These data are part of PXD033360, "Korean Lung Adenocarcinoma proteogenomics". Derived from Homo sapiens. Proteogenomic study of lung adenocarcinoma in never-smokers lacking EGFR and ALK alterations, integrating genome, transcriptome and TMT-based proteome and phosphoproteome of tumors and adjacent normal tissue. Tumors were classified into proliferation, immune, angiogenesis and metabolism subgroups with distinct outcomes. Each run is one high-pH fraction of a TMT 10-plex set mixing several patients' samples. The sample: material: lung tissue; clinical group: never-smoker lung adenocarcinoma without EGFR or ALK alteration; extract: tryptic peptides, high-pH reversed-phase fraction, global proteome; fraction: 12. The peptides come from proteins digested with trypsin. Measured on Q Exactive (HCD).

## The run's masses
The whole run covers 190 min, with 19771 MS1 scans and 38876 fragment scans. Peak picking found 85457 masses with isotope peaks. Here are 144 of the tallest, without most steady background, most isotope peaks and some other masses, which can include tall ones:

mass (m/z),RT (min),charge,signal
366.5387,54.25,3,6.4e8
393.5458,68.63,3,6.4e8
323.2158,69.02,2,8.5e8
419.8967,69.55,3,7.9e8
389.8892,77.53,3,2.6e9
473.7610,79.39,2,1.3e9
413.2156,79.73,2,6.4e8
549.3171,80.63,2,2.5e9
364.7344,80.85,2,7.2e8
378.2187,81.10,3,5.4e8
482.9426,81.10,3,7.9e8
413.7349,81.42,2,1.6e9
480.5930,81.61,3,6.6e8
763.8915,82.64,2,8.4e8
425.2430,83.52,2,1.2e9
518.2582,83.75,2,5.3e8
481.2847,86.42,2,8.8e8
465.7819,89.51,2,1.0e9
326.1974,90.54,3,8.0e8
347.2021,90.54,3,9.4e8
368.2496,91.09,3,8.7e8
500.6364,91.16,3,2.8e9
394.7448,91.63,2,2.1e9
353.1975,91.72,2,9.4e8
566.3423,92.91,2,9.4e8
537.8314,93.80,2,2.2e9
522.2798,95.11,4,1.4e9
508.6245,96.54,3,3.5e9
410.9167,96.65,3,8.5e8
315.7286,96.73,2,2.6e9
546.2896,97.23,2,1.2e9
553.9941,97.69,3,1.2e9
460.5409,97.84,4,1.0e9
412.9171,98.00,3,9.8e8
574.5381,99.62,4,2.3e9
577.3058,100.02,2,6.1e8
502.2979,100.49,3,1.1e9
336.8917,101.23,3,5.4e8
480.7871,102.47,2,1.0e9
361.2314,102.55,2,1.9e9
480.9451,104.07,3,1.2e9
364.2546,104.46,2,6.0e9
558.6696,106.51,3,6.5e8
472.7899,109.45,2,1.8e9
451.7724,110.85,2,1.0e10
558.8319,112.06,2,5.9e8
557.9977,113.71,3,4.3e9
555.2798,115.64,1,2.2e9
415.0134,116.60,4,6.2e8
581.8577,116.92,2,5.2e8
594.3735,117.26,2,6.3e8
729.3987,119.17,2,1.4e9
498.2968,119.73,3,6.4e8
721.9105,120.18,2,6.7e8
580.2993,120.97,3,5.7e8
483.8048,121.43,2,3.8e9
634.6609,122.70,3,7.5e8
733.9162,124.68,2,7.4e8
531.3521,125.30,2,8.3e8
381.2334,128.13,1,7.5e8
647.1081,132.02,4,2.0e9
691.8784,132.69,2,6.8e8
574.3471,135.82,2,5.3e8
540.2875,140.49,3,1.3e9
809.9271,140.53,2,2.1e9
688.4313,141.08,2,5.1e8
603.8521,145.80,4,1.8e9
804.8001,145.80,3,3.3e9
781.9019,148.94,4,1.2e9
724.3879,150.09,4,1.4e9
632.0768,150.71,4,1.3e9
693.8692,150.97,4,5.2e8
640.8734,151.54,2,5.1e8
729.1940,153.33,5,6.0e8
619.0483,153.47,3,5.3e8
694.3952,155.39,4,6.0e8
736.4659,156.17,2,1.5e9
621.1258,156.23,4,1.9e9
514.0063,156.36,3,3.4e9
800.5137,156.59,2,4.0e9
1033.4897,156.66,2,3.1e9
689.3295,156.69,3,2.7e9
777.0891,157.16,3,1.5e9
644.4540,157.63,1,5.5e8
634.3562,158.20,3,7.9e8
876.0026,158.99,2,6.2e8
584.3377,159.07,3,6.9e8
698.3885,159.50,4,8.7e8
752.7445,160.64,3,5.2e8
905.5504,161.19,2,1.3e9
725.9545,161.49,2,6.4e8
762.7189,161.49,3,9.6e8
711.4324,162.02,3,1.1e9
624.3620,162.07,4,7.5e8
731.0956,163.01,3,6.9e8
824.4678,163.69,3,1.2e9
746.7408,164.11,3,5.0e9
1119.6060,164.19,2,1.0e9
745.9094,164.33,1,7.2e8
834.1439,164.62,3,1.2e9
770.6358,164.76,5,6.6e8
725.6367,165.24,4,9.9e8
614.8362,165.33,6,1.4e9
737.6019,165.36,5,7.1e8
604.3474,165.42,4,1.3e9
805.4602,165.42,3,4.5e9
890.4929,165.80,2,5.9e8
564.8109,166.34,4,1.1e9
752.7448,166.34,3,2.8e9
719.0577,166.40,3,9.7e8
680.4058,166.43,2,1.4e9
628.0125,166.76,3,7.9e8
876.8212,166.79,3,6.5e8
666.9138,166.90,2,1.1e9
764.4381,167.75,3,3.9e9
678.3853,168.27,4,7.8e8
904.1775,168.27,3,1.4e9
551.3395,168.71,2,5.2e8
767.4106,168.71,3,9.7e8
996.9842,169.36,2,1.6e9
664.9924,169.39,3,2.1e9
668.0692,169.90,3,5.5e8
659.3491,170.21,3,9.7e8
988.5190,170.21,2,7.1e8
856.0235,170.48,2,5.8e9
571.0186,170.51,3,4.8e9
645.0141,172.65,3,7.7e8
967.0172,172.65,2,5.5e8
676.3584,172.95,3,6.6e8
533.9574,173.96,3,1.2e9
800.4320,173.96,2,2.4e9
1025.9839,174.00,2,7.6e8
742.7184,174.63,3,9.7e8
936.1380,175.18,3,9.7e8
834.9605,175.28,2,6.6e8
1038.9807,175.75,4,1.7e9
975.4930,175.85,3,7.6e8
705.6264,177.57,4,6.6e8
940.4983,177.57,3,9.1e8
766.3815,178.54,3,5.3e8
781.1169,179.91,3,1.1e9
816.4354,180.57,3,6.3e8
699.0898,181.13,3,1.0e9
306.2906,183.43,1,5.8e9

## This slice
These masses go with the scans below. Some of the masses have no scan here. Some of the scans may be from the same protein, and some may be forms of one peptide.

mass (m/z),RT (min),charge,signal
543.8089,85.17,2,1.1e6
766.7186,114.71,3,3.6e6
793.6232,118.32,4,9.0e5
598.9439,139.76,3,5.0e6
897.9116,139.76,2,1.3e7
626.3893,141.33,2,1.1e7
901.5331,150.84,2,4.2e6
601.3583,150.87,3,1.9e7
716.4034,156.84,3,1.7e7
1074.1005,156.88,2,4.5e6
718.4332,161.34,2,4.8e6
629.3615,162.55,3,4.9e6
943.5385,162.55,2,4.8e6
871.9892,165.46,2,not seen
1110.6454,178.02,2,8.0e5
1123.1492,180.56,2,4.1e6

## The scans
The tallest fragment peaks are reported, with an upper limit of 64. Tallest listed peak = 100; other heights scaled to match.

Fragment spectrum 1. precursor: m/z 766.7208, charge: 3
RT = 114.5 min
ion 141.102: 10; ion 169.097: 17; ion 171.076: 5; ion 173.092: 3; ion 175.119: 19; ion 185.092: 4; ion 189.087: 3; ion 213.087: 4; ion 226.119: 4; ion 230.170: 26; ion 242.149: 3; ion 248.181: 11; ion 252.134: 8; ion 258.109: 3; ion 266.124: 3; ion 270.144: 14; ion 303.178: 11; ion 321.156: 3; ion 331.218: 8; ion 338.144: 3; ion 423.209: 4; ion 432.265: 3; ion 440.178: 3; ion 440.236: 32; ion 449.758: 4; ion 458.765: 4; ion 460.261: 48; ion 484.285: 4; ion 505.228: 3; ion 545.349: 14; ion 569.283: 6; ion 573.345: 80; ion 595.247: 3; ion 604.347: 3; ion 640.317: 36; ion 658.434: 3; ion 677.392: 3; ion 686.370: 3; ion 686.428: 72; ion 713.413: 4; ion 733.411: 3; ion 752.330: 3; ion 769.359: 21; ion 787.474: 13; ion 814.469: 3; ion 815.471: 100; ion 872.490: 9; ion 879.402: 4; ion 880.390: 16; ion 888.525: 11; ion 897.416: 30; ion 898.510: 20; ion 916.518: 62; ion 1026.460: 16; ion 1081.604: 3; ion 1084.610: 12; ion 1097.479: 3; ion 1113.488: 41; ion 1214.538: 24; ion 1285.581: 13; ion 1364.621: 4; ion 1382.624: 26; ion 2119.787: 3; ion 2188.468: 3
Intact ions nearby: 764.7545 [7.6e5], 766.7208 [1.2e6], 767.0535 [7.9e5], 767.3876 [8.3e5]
Possible sequences:
1) (+229.16)-TEILETPATSEQEAEHQR, 99%
Peak labels:
- 141.102: internal PA-CO
- 169.097: internal PA
- 171.076: internal TS-H2O
- 173.092: internal AT
- 175.119: y1+
- 189.087: internal TS
- 230.170: cleaved tag
- 252.134: internal TPA-H2O
- 258.109: internal EQ
- 266.124: internal HQ
- 270.144: internal TPA
- 303.178: y2+
- 331.218: b1+
- 338.144: internal AEH
- 423.209: y3-NH3+
- 432.265: a2+
- 440.236: y3+
- 460.261: b2+
- 545.349: a3+
- 569.283: y4+
- 573.345: b3+
- 640.317: y5+
- 658.434: a4+
- 686.428: b4+
- 752.330: y6-NH3+
- 769.359: y6+
- 787.474: a5+
- 815.471: b5+
- 879.402: y7-H2O+
- 880.390: y7-NH3+
- 888.525: a6+
- 897.416: y7+
- 898.510: b6-H2O+
- 916.518: b6+
- 1026.460: y8+
- 1084.610: b8+
- 1113.488: y9+
- 1214.538: y10+
- 1285.581: y11+
- 1364.621: y12-H2O+
- 1382.624: y12+

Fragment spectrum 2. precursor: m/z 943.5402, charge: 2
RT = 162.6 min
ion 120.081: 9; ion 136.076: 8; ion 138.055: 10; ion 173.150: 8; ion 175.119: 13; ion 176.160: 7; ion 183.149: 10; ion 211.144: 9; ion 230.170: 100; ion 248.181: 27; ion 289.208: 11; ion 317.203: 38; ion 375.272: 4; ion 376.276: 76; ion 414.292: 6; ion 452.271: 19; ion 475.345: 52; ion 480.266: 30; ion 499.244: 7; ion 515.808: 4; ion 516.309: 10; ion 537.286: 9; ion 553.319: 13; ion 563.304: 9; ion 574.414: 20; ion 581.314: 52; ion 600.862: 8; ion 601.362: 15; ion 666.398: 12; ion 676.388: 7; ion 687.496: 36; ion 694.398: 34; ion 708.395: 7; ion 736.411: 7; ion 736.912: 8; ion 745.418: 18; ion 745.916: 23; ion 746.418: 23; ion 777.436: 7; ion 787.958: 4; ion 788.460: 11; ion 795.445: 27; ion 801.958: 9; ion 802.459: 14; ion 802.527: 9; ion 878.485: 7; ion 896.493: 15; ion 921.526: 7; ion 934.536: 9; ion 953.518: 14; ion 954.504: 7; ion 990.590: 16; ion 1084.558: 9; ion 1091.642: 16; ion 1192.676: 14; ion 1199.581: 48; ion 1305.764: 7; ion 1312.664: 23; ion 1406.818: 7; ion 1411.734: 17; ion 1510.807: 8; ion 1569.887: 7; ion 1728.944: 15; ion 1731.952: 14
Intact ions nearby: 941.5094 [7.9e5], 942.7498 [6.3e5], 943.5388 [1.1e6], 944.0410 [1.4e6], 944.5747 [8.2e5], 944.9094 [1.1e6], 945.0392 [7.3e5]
Possible sequences:
1) (+229.16)-SYTLTTGMDLVVK(+229.16), 99%
Peak labels:
- 136.076: imm(Y)
- 230.170: cleaved tag
- 289.208: a1+
- 317.203: b1+
- 376.276: y1+
- 452.271: a2+
- 475.345: y2+
- 480.266: b2+
- 553.319: a3+
- 563.304: b3-H2O+
- 574.414: y3+
- 581.314: b3+
- 666.398: a4+
- 676.388: b4-H2O+
- 687.496: y4+
- 694.398: b4+
- 777.436: b5-H2O+
- 795.445: b5+
- 802.527: y5+
- 878.485: b6-H2O+
- 896.493: b6+
- 934.536: p-H2O++
- 953.518: b7+
- 990.590: y7+
- 1084.558: b8+
- 1091.642: y8+
- 1192.676: y9+
- 1199.581: b9+
- 1305.764: y10+
- 1312.664: b10+
- 1406.818: y11+
- 1411.734: b11+
- 1510.807: b12+
- 1569.887: y12+

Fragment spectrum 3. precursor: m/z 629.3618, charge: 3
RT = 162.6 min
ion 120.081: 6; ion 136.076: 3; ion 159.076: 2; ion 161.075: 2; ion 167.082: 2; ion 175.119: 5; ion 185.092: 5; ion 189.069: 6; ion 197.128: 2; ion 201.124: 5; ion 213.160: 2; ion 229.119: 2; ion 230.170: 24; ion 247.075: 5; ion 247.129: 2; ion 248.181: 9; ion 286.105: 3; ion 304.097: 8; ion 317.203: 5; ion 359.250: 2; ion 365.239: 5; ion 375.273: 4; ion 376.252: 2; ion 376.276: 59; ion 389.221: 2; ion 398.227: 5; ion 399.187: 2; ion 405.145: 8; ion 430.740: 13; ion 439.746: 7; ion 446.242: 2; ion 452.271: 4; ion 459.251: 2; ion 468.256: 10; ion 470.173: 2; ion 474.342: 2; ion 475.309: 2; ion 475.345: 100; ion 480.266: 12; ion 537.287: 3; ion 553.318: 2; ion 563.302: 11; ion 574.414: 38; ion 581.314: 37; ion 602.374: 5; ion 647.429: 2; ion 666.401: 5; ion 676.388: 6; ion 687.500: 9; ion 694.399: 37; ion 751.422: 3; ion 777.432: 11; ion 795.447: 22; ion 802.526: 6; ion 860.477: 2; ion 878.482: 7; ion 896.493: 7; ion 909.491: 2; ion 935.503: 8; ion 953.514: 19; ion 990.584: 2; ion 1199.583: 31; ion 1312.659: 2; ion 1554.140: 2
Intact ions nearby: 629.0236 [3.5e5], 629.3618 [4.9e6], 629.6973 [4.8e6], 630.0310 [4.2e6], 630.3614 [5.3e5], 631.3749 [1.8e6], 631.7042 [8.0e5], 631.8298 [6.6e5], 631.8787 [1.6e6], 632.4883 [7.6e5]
The same neutral mass as scan 2, at another charge and at about the same time. Recurring here: that scan's b9+, b10+, y1+, y2+, y3+, y4+, y5+ and y7+.
Possible sequences:
1) (+229.16)-SYTLTTGMDLVVK(+229.16), 99%
Peak labels:
- 136.076: imm(Y)
- 159.076: internal TG
- 161.075: internal GM-CO
- 189.069: internal GM
- 201.124: internal DL-CO
- 213.160: internal LV
- 229.119: internal DL
- 230.170: cleaved tag
- 247.075: internal MD
- 304.097: internal GMD
- 317.203: b1+
- 359.250: y1-NH3+
- 376.276: y1+
- 405.145: internal TGMD
- 452.271: a2+
- 475.345: y2+
- 480.266: b2+
- 553.318: a3+
- 563.302: b3-H2O+
- 574.414: y3+
- 581.314: b3+
- 666.401: a4+
- 676.388: b4-H2O+
- 687.500: y4+
- 694.399: b4+
- 777.432: b5-H2O+
- 795.447: b5+
- 802.526: y5+
- 878.482: b6-H2O+
- 896.493: b6+
- 935.503: b7-H2O+
- 953.514: b7+
- 990.584: y7+
- 1199.583: b9+
- 1312.659: b10+

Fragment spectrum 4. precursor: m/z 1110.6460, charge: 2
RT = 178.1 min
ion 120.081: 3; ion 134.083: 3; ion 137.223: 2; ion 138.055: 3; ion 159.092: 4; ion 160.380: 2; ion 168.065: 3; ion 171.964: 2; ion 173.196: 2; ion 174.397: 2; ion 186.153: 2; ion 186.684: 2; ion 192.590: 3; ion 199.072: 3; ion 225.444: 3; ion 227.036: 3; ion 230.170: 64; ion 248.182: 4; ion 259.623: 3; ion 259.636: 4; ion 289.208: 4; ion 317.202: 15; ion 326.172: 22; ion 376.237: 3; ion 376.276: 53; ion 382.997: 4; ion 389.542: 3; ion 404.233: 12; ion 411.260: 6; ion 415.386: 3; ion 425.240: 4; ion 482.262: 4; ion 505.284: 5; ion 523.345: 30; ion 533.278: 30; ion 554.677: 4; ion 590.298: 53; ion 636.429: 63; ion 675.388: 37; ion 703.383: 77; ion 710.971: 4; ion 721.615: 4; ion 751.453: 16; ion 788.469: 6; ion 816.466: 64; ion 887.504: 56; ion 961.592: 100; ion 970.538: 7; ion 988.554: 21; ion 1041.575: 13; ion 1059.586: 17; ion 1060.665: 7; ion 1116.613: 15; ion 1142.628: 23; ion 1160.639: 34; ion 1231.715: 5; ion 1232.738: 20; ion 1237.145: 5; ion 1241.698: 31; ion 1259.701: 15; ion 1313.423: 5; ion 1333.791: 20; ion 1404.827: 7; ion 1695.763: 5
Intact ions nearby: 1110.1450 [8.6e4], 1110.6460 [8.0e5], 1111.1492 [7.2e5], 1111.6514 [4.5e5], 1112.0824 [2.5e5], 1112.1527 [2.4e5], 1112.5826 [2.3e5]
Possible sequences:
1) (+229.16)-SSEGLLATATVPLDLFK(+229.16), 99%
Peak labels:
- 120.081: imm(F)
- 230.170: cleaved tag
- 289.208: a1+
- 317.202: b1+
- 326.172: internal PLD
- 376.237: a2+
- 376.276: y1+
- 404.233: b2+
- 411.260: internal TVPL
- 425.240: internal VPLD
- 505.284: a3+
- 523.345: y2+
- 533.278: b3+
- 590.298: b4+
- 636.429: y3+
- 675.388: a5+
- 703.383: b5+
- 751.453: y4+
- 788.469: a6+
- 816.466: b6+
- 887.504: b7+
- 961.592: y6+
- 970.538: b8-H2O+
- 988.554: b8+
- 1041.575: b9-H2O+
- 1059.586: b9+
- 1060.665: y7+
- 1142.628: b10-H2O+
- 1160.639: b10+
- 1231.715: a11+
- 1232.738: y9+
- 1241.698: b11-H2O+
- 1259.701: b11+
- 1333.791: y10+
- 1404.827: y11+

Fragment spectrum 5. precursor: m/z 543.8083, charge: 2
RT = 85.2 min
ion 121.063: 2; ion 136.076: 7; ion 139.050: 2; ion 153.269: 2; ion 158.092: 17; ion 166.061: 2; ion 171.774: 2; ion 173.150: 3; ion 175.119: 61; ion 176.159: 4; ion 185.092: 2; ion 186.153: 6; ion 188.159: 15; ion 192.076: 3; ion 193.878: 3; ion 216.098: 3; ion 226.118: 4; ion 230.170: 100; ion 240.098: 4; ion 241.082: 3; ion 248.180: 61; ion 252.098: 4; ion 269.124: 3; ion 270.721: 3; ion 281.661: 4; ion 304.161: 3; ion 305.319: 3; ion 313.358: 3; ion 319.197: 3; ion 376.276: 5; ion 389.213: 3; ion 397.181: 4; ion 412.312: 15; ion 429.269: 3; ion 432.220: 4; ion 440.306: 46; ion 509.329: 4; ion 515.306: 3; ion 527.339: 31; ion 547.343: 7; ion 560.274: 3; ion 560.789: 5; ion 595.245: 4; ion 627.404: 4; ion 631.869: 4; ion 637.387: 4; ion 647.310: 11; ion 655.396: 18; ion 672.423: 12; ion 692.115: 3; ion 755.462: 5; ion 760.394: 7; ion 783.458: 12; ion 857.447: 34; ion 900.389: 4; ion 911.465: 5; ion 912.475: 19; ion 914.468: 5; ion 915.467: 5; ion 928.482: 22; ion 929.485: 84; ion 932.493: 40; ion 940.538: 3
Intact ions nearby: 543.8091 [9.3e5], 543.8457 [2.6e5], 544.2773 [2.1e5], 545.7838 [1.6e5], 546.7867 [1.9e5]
Possible sequences:
1) (+229.16)-PLSQQER, 99%
Peak labels:
- 158.092: y1-NH3+
- 175.119: y1+
- 230.170: cleaved tag
- 304.161: y2+
- 412.312: a2+
- 432.220: y3+
- 440.306: b2+
- 509.329: b3-H2O+
- 527.339: b3+
- 560.274: y4+
- 627.404: a4+
- 637.387: b4-H2O+
- 647.310: y5+
- 655.396: b4+
- 755.462: a5+
- 760.394: y6+
- 783.458: b5+

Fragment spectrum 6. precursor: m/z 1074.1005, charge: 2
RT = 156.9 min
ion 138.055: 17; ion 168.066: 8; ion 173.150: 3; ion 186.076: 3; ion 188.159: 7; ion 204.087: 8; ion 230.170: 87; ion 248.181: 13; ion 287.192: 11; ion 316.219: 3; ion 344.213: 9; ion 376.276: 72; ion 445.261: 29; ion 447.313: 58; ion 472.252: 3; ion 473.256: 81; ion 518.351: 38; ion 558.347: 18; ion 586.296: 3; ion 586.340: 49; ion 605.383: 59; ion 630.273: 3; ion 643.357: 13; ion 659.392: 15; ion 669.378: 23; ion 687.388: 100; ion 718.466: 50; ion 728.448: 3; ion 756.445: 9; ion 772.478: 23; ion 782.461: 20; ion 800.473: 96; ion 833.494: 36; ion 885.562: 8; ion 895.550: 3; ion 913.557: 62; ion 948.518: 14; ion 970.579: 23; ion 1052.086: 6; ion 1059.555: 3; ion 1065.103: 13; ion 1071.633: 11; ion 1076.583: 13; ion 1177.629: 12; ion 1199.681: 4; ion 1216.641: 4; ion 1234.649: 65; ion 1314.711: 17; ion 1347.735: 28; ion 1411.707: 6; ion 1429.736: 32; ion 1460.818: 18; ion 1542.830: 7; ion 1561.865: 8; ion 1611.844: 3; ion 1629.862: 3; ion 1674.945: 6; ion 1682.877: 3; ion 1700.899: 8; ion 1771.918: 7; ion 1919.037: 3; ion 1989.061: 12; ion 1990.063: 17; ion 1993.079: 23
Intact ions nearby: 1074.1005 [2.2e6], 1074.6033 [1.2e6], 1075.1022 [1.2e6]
Possible sequences:
1) (+229.16)-GGELTLLGTQDDISAAK(+229.16), 99%
Peak labels:
- 230.170: cleaved tag
- 287.192: b1+
- 316.219: a2+
- 344.213: b2+
- 376.276: y1+
- 445.261: a3+
- 447.313: y2+
- 473.256: b3+
- 518.351: y3+
- 558.347: a4+
- 586.340: b4+
- 605.383: y4+
- 659.392: a5+
- 669.378: b5-H2O+
- 687.388: b5+
- 718.466: y5+
- 772.478: a6+
- 782.461: b6-H2O+
- 800.473: b6+
- 833.494: y6+
- 885.562: a7+
- 895.550: b7-H2O+
- 913.557: b7+
- 948.518: y7+
- 970.579: b8+
- 1059.555: y8-NH3+
- 1065.103: p-H2O++
- 1071.633: b9+
- 1076.583: y8+
- 1177.629: y9+
- 1199.681: b10+
- 1216.641: y10-H2O+
- 1234.649: y10+
- 1314.711: b11+
- 1347.735: y11+
- 1429.736: b12+
- 1460.818: y12+
- 1542.830: b13+
- 1561.865: y13+
- 1611.844: b14-H2O+
- 1629.862: b14+
- 1674.945: y14+
- 1682.877: b15-H2O+
- 1700.899: b15+
- 1771.918: b16+

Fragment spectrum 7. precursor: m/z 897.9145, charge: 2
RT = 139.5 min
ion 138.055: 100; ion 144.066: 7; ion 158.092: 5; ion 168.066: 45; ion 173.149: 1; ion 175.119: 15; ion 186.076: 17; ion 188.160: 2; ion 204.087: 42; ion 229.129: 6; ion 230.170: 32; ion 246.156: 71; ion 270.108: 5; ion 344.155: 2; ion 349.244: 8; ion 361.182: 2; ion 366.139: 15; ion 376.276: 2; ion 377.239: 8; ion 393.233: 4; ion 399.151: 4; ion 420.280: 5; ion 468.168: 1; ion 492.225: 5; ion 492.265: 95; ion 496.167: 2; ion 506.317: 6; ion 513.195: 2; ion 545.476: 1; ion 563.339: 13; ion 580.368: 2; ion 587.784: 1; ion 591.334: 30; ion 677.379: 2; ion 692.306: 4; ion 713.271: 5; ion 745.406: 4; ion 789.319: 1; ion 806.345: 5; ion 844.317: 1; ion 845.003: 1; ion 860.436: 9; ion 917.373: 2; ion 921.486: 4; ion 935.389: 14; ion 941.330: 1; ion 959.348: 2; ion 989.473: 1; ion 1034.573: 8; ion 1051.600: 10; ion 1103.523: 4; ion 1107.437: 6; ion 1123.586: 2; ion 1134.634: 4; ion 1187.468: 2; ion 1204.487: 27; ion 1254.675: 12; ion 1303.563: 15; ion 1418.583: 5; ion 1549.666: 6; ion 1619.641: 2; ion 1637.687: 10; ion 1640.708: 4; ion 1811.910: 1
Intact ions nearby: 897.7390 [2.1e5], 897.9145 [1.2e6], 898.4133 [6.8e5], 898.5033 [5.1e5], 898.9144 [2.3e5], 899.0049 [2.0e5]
Possible sequences:
1) (+229.16)-FDVPGDENAEMDAR, 99%
Peak labels:
- 158.092: y1-NH3+
- 175.119: y1+
- 229.129: y2-NH3+
- 230.170: cleaved tag
- 246.156: y2+
- 270.108: internal PGD
- 344.155: y3-NH3+
- 349.244: a1+
- 361.182: y3+
- 377.239: b1+
- 399.151: internal PGDE
- 492.225: y4+
- 492.265: b2+
- 513.195: internal PGDEN
- 563.339: a3+
- 591.334: b3+
- 692.306: y6+
- 745.406: b5+
- 789.319: y7-NH3+
- 806.345: y7+
- 860.436: b6+
- 917.373: y8-H2O+
- 935.389: y8+
- 989.473: b7+
- 1103.523: b8+
- 1107.437: y10+
- 1187.468: y11-NH3+
- 1204.487: y11+
- 1303.563: y12+
- 1418.583: y13+
- 1549.666: b12+

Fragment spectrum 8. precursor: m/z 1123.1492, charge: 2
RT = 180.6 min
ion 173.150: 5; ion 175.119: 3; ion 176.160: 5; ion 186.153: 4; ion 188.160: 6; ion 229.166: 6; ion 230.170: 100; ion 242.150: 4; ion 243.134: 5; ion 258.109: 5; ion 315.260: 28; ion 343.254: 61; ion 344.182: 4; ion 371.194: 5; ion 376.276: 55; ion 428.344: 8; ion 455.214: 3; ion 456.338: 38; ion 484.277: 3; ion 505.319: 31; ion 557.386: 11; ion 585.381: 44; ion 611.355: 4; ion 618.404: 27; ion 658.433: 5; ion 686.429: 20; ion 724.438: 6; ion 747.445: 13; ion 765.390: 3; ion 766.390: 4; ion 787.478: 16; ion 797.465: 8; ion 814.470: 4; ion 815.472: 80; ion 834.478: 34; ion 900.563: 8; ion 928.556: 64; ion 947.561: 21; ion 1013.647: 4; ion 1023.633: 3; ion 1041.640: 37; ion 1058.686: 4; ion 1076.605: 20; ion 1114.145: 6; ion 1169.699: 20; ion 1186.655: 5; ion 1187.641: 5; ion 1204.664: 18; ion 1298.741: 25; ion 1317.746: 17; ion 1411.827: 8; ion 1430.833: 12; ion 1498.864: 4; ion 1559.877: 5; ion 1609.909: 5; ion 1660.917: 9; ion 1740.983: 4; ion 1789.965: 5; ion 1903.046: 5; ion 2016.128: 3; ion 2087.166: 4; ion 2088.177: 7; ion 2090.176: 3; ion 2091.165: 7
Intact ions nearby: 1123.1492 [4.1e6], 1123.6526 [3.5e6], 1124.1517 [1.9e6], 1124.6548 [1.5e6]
Possible sequences:
1) (+229.16)-LLETELLQEISEIEK(+229.16), 99%
Peak labels:
- 230.170: cleaved tag
- 242.150: internal LQ
- 243.134: internal LE
- 258.109: internal QE
- 315.260: a1+
- 343.254: b1+
- 344.182: internal LET
- 371.194: internal LQE
- 376.276: y1+
- 428.344: a2+
- 456.338: b2+
- 484.277: internal ELLQ
- 505.319: y2+
- 557.386: a3+
- 585.381: b3+
- 618.404: y3+
- 658.433: a4+
- 686.429: b4+
- 747.445: y4+
- 787.478: a5+
- 797.465: b5-H2O+
- 815.472: b5+
- 834.478: y5+
- 900.563: a6+
- 928.556: b6+
- 947.561: y6+
- 1013.647: a7+
- 1023.633: b7-H2O+
- 1041.640: b7+
- 1076.605: y7+
- 1114.145: p-H2O++
- 1169.699: b8+
- 1186.655: y8-H2O+
- 1187.641: y8-NH3+
- 1204.664: y8+
- 1298.741: b9+
- 1317.746: y9+
- 1411.827: b10+
- 1430.833: y10+
- 1498.864: b11+
- 1559.877: y11+
- 1660.917: y12+
- 1740.983: b13+
- 1789.965: y13+
- 1903.046: y14+

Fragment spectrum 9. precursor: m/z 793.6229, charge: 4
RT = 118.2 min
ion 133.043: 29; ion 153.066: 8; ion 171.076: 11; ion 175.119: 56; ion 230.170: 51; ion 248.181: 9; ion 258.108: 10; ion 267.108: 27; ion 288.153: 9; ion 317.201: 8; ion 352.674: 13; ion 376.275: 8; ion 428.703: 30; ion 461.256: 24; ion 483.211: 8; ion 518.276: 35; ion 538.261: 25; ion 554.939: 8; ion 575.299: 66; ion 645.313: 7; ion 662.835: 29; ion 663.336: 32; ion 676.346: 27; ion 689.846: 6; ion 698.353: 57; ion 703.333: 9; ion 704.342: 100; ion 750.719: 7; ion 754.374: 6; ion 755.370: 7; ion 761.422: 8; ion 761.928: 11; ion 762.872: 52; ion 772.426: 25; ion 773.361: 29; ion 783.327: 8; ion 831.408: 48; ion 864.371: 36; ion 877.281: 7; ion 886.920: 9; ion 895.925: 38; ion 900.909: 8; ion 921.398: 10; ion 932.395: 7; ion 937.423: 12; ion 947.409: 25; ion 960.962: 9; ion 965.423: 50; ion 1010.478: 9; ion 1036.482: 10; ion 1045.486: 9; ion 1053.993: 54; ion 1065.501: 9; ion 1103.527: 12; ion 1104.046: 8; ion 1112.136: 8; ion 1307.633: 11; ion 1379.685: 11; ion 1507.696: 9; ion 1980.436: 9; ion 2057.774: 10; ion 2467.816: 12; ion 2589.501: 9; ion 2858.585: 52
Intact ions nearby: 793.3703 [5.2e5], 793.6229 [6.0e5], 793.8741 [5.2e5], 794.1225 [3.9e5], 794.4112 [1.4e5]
Possible sequences:
1) (+229.16)-SSGGGEC(+57.02)TVSTQEHEAPGTFRVEFSER via the M+1 peak, 99%
Peak labels:
- 133.043: imm(C(cam))
- 175.119: y1+
- 230.170: cleaved tag
- 258.108: internal QE
- 267.108: internal EH
- 288.153: internal TVS
- 317.201: b1+
- 461.256: b3+
- 518.276: b4+
- 538.261: y4+
- 575.299: b5+
- 662.835: y11++
- 663.336: y11++ M+1
- 676.346: a6+
- 689.846: y12-NH3++
- 698.353: y12++
- 704.342: b6+
- 762.872: y13++
- 831.408: y14++
- 864.371: b7+
- 886.920: y15-H2O++
- 895.925: y15++
- 937.423: a8+
- 947.409: b8-H2O+
- 965.423: b8+
- 1010.478: y17++
- 1045.486: y18-NH3++
- 1053.993: y18++
- 1103.527: y19++
- 1307.633: y11-NH3+

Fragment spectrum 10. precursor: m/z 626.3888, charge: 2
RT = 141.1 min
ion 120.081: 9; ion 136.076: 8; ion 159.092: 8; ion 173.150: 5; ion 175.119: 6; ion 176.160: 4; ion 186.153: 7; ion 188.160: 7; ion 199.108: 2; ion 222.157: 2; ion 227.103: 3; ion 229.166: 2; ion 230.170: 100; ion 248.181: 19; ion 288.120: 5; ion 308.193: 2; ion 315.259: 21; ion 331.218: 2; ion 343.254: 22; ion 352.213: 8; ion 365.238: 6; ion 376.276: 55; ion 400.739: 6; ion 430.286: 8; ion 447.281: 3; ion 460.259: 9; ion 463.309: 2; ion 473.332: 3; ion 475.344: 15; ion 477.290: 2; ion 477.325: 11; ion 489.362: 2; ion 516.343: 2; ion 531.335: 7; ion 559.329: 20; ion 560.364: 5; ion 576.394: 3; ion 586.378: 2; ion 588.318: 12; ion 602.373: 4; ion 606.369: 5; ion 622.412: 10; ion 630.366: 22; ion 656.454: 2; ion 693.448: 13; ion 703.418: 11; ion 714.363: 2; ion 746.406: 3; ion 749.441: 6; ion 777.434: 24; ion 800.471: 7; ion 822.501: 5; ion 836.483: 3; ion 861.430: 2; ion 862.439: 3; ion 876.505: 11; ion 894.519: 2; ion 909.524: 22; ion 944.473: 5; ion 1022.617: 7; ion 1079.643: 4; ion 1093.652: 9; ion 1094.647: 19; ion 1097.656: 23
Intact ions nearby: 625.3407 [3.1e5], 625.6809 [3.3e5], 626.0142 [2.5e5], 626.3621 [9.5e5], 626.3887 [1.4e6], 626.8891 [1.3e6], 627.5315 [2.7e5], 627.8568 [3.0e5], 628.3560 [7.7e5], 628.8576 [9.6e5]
Possible sequences:
1) (+229.16)-ISEAFVK(+229.16), 99%
Peak labels:
- 120.081: imm(F)
- 230.170: cleaved tag
- 288.120: internal SEA
- 315.259: a1+
- 343.254: b1+
- 376.276: y1+
- 430.286: b2+
- 475.344: y2+
- 531.335: a3+
- 559.329: b3+
- 602.373: a4+
- 622.412: y3+
- 630.366: b4+
- 693.448: y4+
- 749.441: a5+
- 777.434: b5+
- 876.505: b6+
- 909.524: y6+
Probably co-isolated: (+229.16)-TEQWSTLPPETK(+229.16), charge 3, m/z 625.68; its peaks: b2+ 460.259, y2+ 477.325, b3+ 588.318, y3+ 606.369, y4+ 703.418, y5+ 800.471, b5+ 861.430

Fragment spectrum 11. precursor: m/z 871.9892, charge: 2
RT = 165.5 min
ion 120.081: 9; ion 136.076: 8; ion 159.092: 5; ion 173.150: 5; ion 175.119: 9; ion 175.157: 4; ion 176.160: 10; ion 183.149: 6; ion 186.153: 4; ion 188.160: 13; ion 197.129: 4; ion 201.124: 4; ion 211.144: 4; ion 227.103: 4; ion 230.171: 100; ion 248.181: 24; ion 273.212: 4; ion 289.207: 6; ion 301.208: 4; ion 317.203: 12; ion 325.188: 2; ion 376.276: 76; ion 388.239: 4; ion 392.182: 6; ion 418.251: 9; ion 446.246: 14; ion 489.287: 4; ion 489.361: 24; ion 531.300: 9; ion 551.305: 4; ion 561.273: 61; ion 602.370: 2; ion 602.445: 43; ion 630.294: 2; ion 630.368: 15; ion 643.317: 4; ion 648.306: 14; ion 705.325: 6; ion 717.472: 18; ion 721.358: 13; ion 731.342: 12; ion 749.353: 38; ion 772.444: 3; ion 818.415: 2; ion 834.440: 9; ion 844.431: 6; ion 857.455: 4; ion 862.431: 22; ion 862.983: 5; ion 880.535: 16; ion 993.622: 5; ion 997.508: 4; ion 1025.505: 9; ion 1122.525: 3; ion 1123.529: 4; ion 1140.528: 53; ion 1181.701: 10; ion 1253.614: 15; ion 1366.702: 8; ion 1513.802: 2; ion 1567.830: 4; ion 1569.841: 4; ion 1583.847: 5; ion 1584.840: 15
Possible sequences:
1) (+229.16)-SEDSTIYDLLK(+229.16) via the M+1 peak, 99%
Peak labels:
- 136.076: imm(Y)
- 230.171: cleaved tag
- 289.207: a1+
- 317.203: b1+
- 376.276: y1+
- 392.182: internal IYD
- 418.251: a2+
- 446.246: b2+
- 489.361: y2+
- 561.273: b3+
- 602.445: y3+
- 630.294: b4-H2O+
- 648.306: b4+
- 717.472: y4+
- 721.358: a5+
- 731.342: b5-H2O+
- 749.353: b5+
- 834.440: a6+
- 844.431: b6-H2O+
- 862.431: b6+
- 880.535: y5+
- 993.622: y6+
- 997.508: a7+
- 1025.505: b7+
- 1122.525: b8-H2O+
- 1123.529: b8-H2O+ M+1
- 1140.528: b8+
- 1181.701: y8+
- 1253.614: b9+
- 1366.702: b10+

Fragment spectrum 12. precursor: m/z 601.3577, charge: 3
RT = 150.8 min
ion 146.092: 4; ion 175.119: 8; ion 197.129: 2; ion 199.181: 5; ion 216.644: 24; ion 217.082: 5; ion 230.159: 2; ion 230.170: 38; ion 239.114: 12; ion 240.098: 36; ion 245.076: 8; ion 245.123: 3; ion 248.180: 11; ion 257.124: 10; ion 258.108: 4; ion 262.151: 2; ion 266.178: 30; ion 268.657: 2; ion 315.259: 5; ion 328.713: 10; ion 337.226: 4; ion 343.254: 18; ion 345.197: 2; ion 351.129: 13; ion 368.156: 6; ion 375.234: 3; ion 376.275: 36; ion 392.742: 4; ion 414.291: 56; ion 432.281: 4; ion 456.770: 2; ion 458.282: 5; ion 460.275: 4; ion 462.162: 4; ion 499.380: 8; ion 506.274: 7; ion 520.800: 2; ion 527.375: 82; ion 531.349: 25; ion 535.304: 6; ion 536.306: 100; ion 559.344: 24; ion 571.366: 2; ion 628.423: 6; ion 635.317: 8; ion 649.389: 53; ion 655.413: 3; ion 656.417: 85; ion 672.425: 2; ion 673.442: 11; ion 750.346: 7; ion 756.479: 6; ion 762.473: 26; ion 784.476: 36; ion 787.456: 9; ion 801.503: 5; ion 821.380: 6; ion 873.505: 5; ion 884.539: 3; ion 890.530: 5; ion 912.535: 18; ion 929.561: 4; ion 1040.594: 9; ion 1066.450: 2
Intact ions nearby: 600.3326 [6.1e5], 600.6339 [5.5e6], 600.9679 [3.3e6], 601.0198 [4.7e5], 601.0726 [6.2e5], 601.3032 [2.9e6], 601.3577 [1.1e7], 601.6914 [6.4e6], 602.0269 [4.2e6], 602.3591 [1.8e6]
Possible sequences:
1) (+229.16)-LALEQQQLIC(+57.02)K(+229.16), 99%
Peak labels:
- 230.170: cleaved tag
- 240.098: internal EQ-H2O
- 257.124: internal QQ
- 258.108: internal EQ
- 268.657: y2++
- 315.259: a1+
- 343.254: b1+
- 376.275: y1+
- 414.291: b2+
- 499.380: a3+
- 527.375: b3+
- 536.306: y2+
- 628.423: a4+
- 649.389: y3+
- 656.417: b4+
- 756.479: a5+
- 762.473: y4+
- 784.476: b5+
- 873.505: y5-NH3+
- 884.539: a6+
- 890.530: y5+
- 912.535: b6+
- 1040.594: b7+

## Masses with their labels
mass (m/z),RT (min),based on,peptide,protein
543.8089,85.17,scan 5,(+229.16)-PLSQQER,DTX3L (or a close relative)
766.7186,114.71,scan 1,(+229.16)-TEILETPATSEQEAEHQR,IQGAP1
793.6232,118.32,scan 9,(+229.16)-SSGGGEC(+57.02)TVSTQEHEAPGTFRVEFSER via the M+1 peak,DTX3L
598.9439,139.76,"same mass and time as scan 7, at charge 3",(+229.16)-FDVPGDENAEMDAR,IQGAP1
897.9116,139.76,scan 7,(+229.16)-FDVPGDENAEMDAR,IQGAP1
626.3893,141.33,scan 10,(+229.16)-ISEAFVK(+229.16),DTX3L
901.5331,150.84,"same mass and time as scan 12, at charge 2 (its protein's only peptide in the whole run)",(+229.16)-LALEQQQLIC(+57.02)K(+229.16),CHERP (rests on one peptide)
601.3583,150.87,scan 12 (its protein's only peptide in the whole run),(+229.16)-LALEQQQLIC(+57.02)K(+229.16),CHERP (rests on one peptide)
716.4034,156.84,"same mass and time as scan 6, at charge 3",(+229.16)-GGELTLLGTQDDISAAK(+229.16),DTX3L
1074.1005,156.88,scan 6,(+229.16)-GGELTLLGTQDDISAAK(+229.16),DTX3L
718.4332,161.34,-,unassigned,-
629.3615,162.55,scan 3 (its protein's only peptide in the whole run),(+229.16)-SYTLTTGMDLVVK(+229.16),IFT27 (rests on one peptide)
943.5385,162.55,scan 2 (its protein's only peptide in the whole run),(+229.16)-SYTLTTGMDLVVK(+229.16),IFT27 (rests on one peptide)
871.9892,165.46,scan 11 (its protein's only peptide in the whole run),(+229.16)-SEDSTIYDLLK(+229.16) via the M+1 peak,ARHGEF10 (rests on one peptide)
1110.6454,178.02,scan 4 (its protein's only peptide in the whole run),(+229.16)-SSEGLLATATVPLDLFK(+229.16),C2CD2 (rests on one peptide)
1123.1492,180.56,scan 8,(+229.16)-LLETELLQEISEIEK(+229.16),DTX3L

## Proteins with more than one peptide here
- Scans 1 and 7: 2 peptides of Ras GTPase-activating-like protein IQGAP1 (IQGAP1, P46940). These scans cover residues 1369-1382 and 1405-1422 of its 1657 residues.
- Scans 5, 6, 8, 9 and 10: 5 peptides of E3 ubiquitin-protein ligase DTX3L (DTX3L, Q8TDB6). These scans cover residues 35-61, 210-216, 338-354, 357-363 and 387-401 of its 740 residues. 1 of the peptides could also come from a close relative.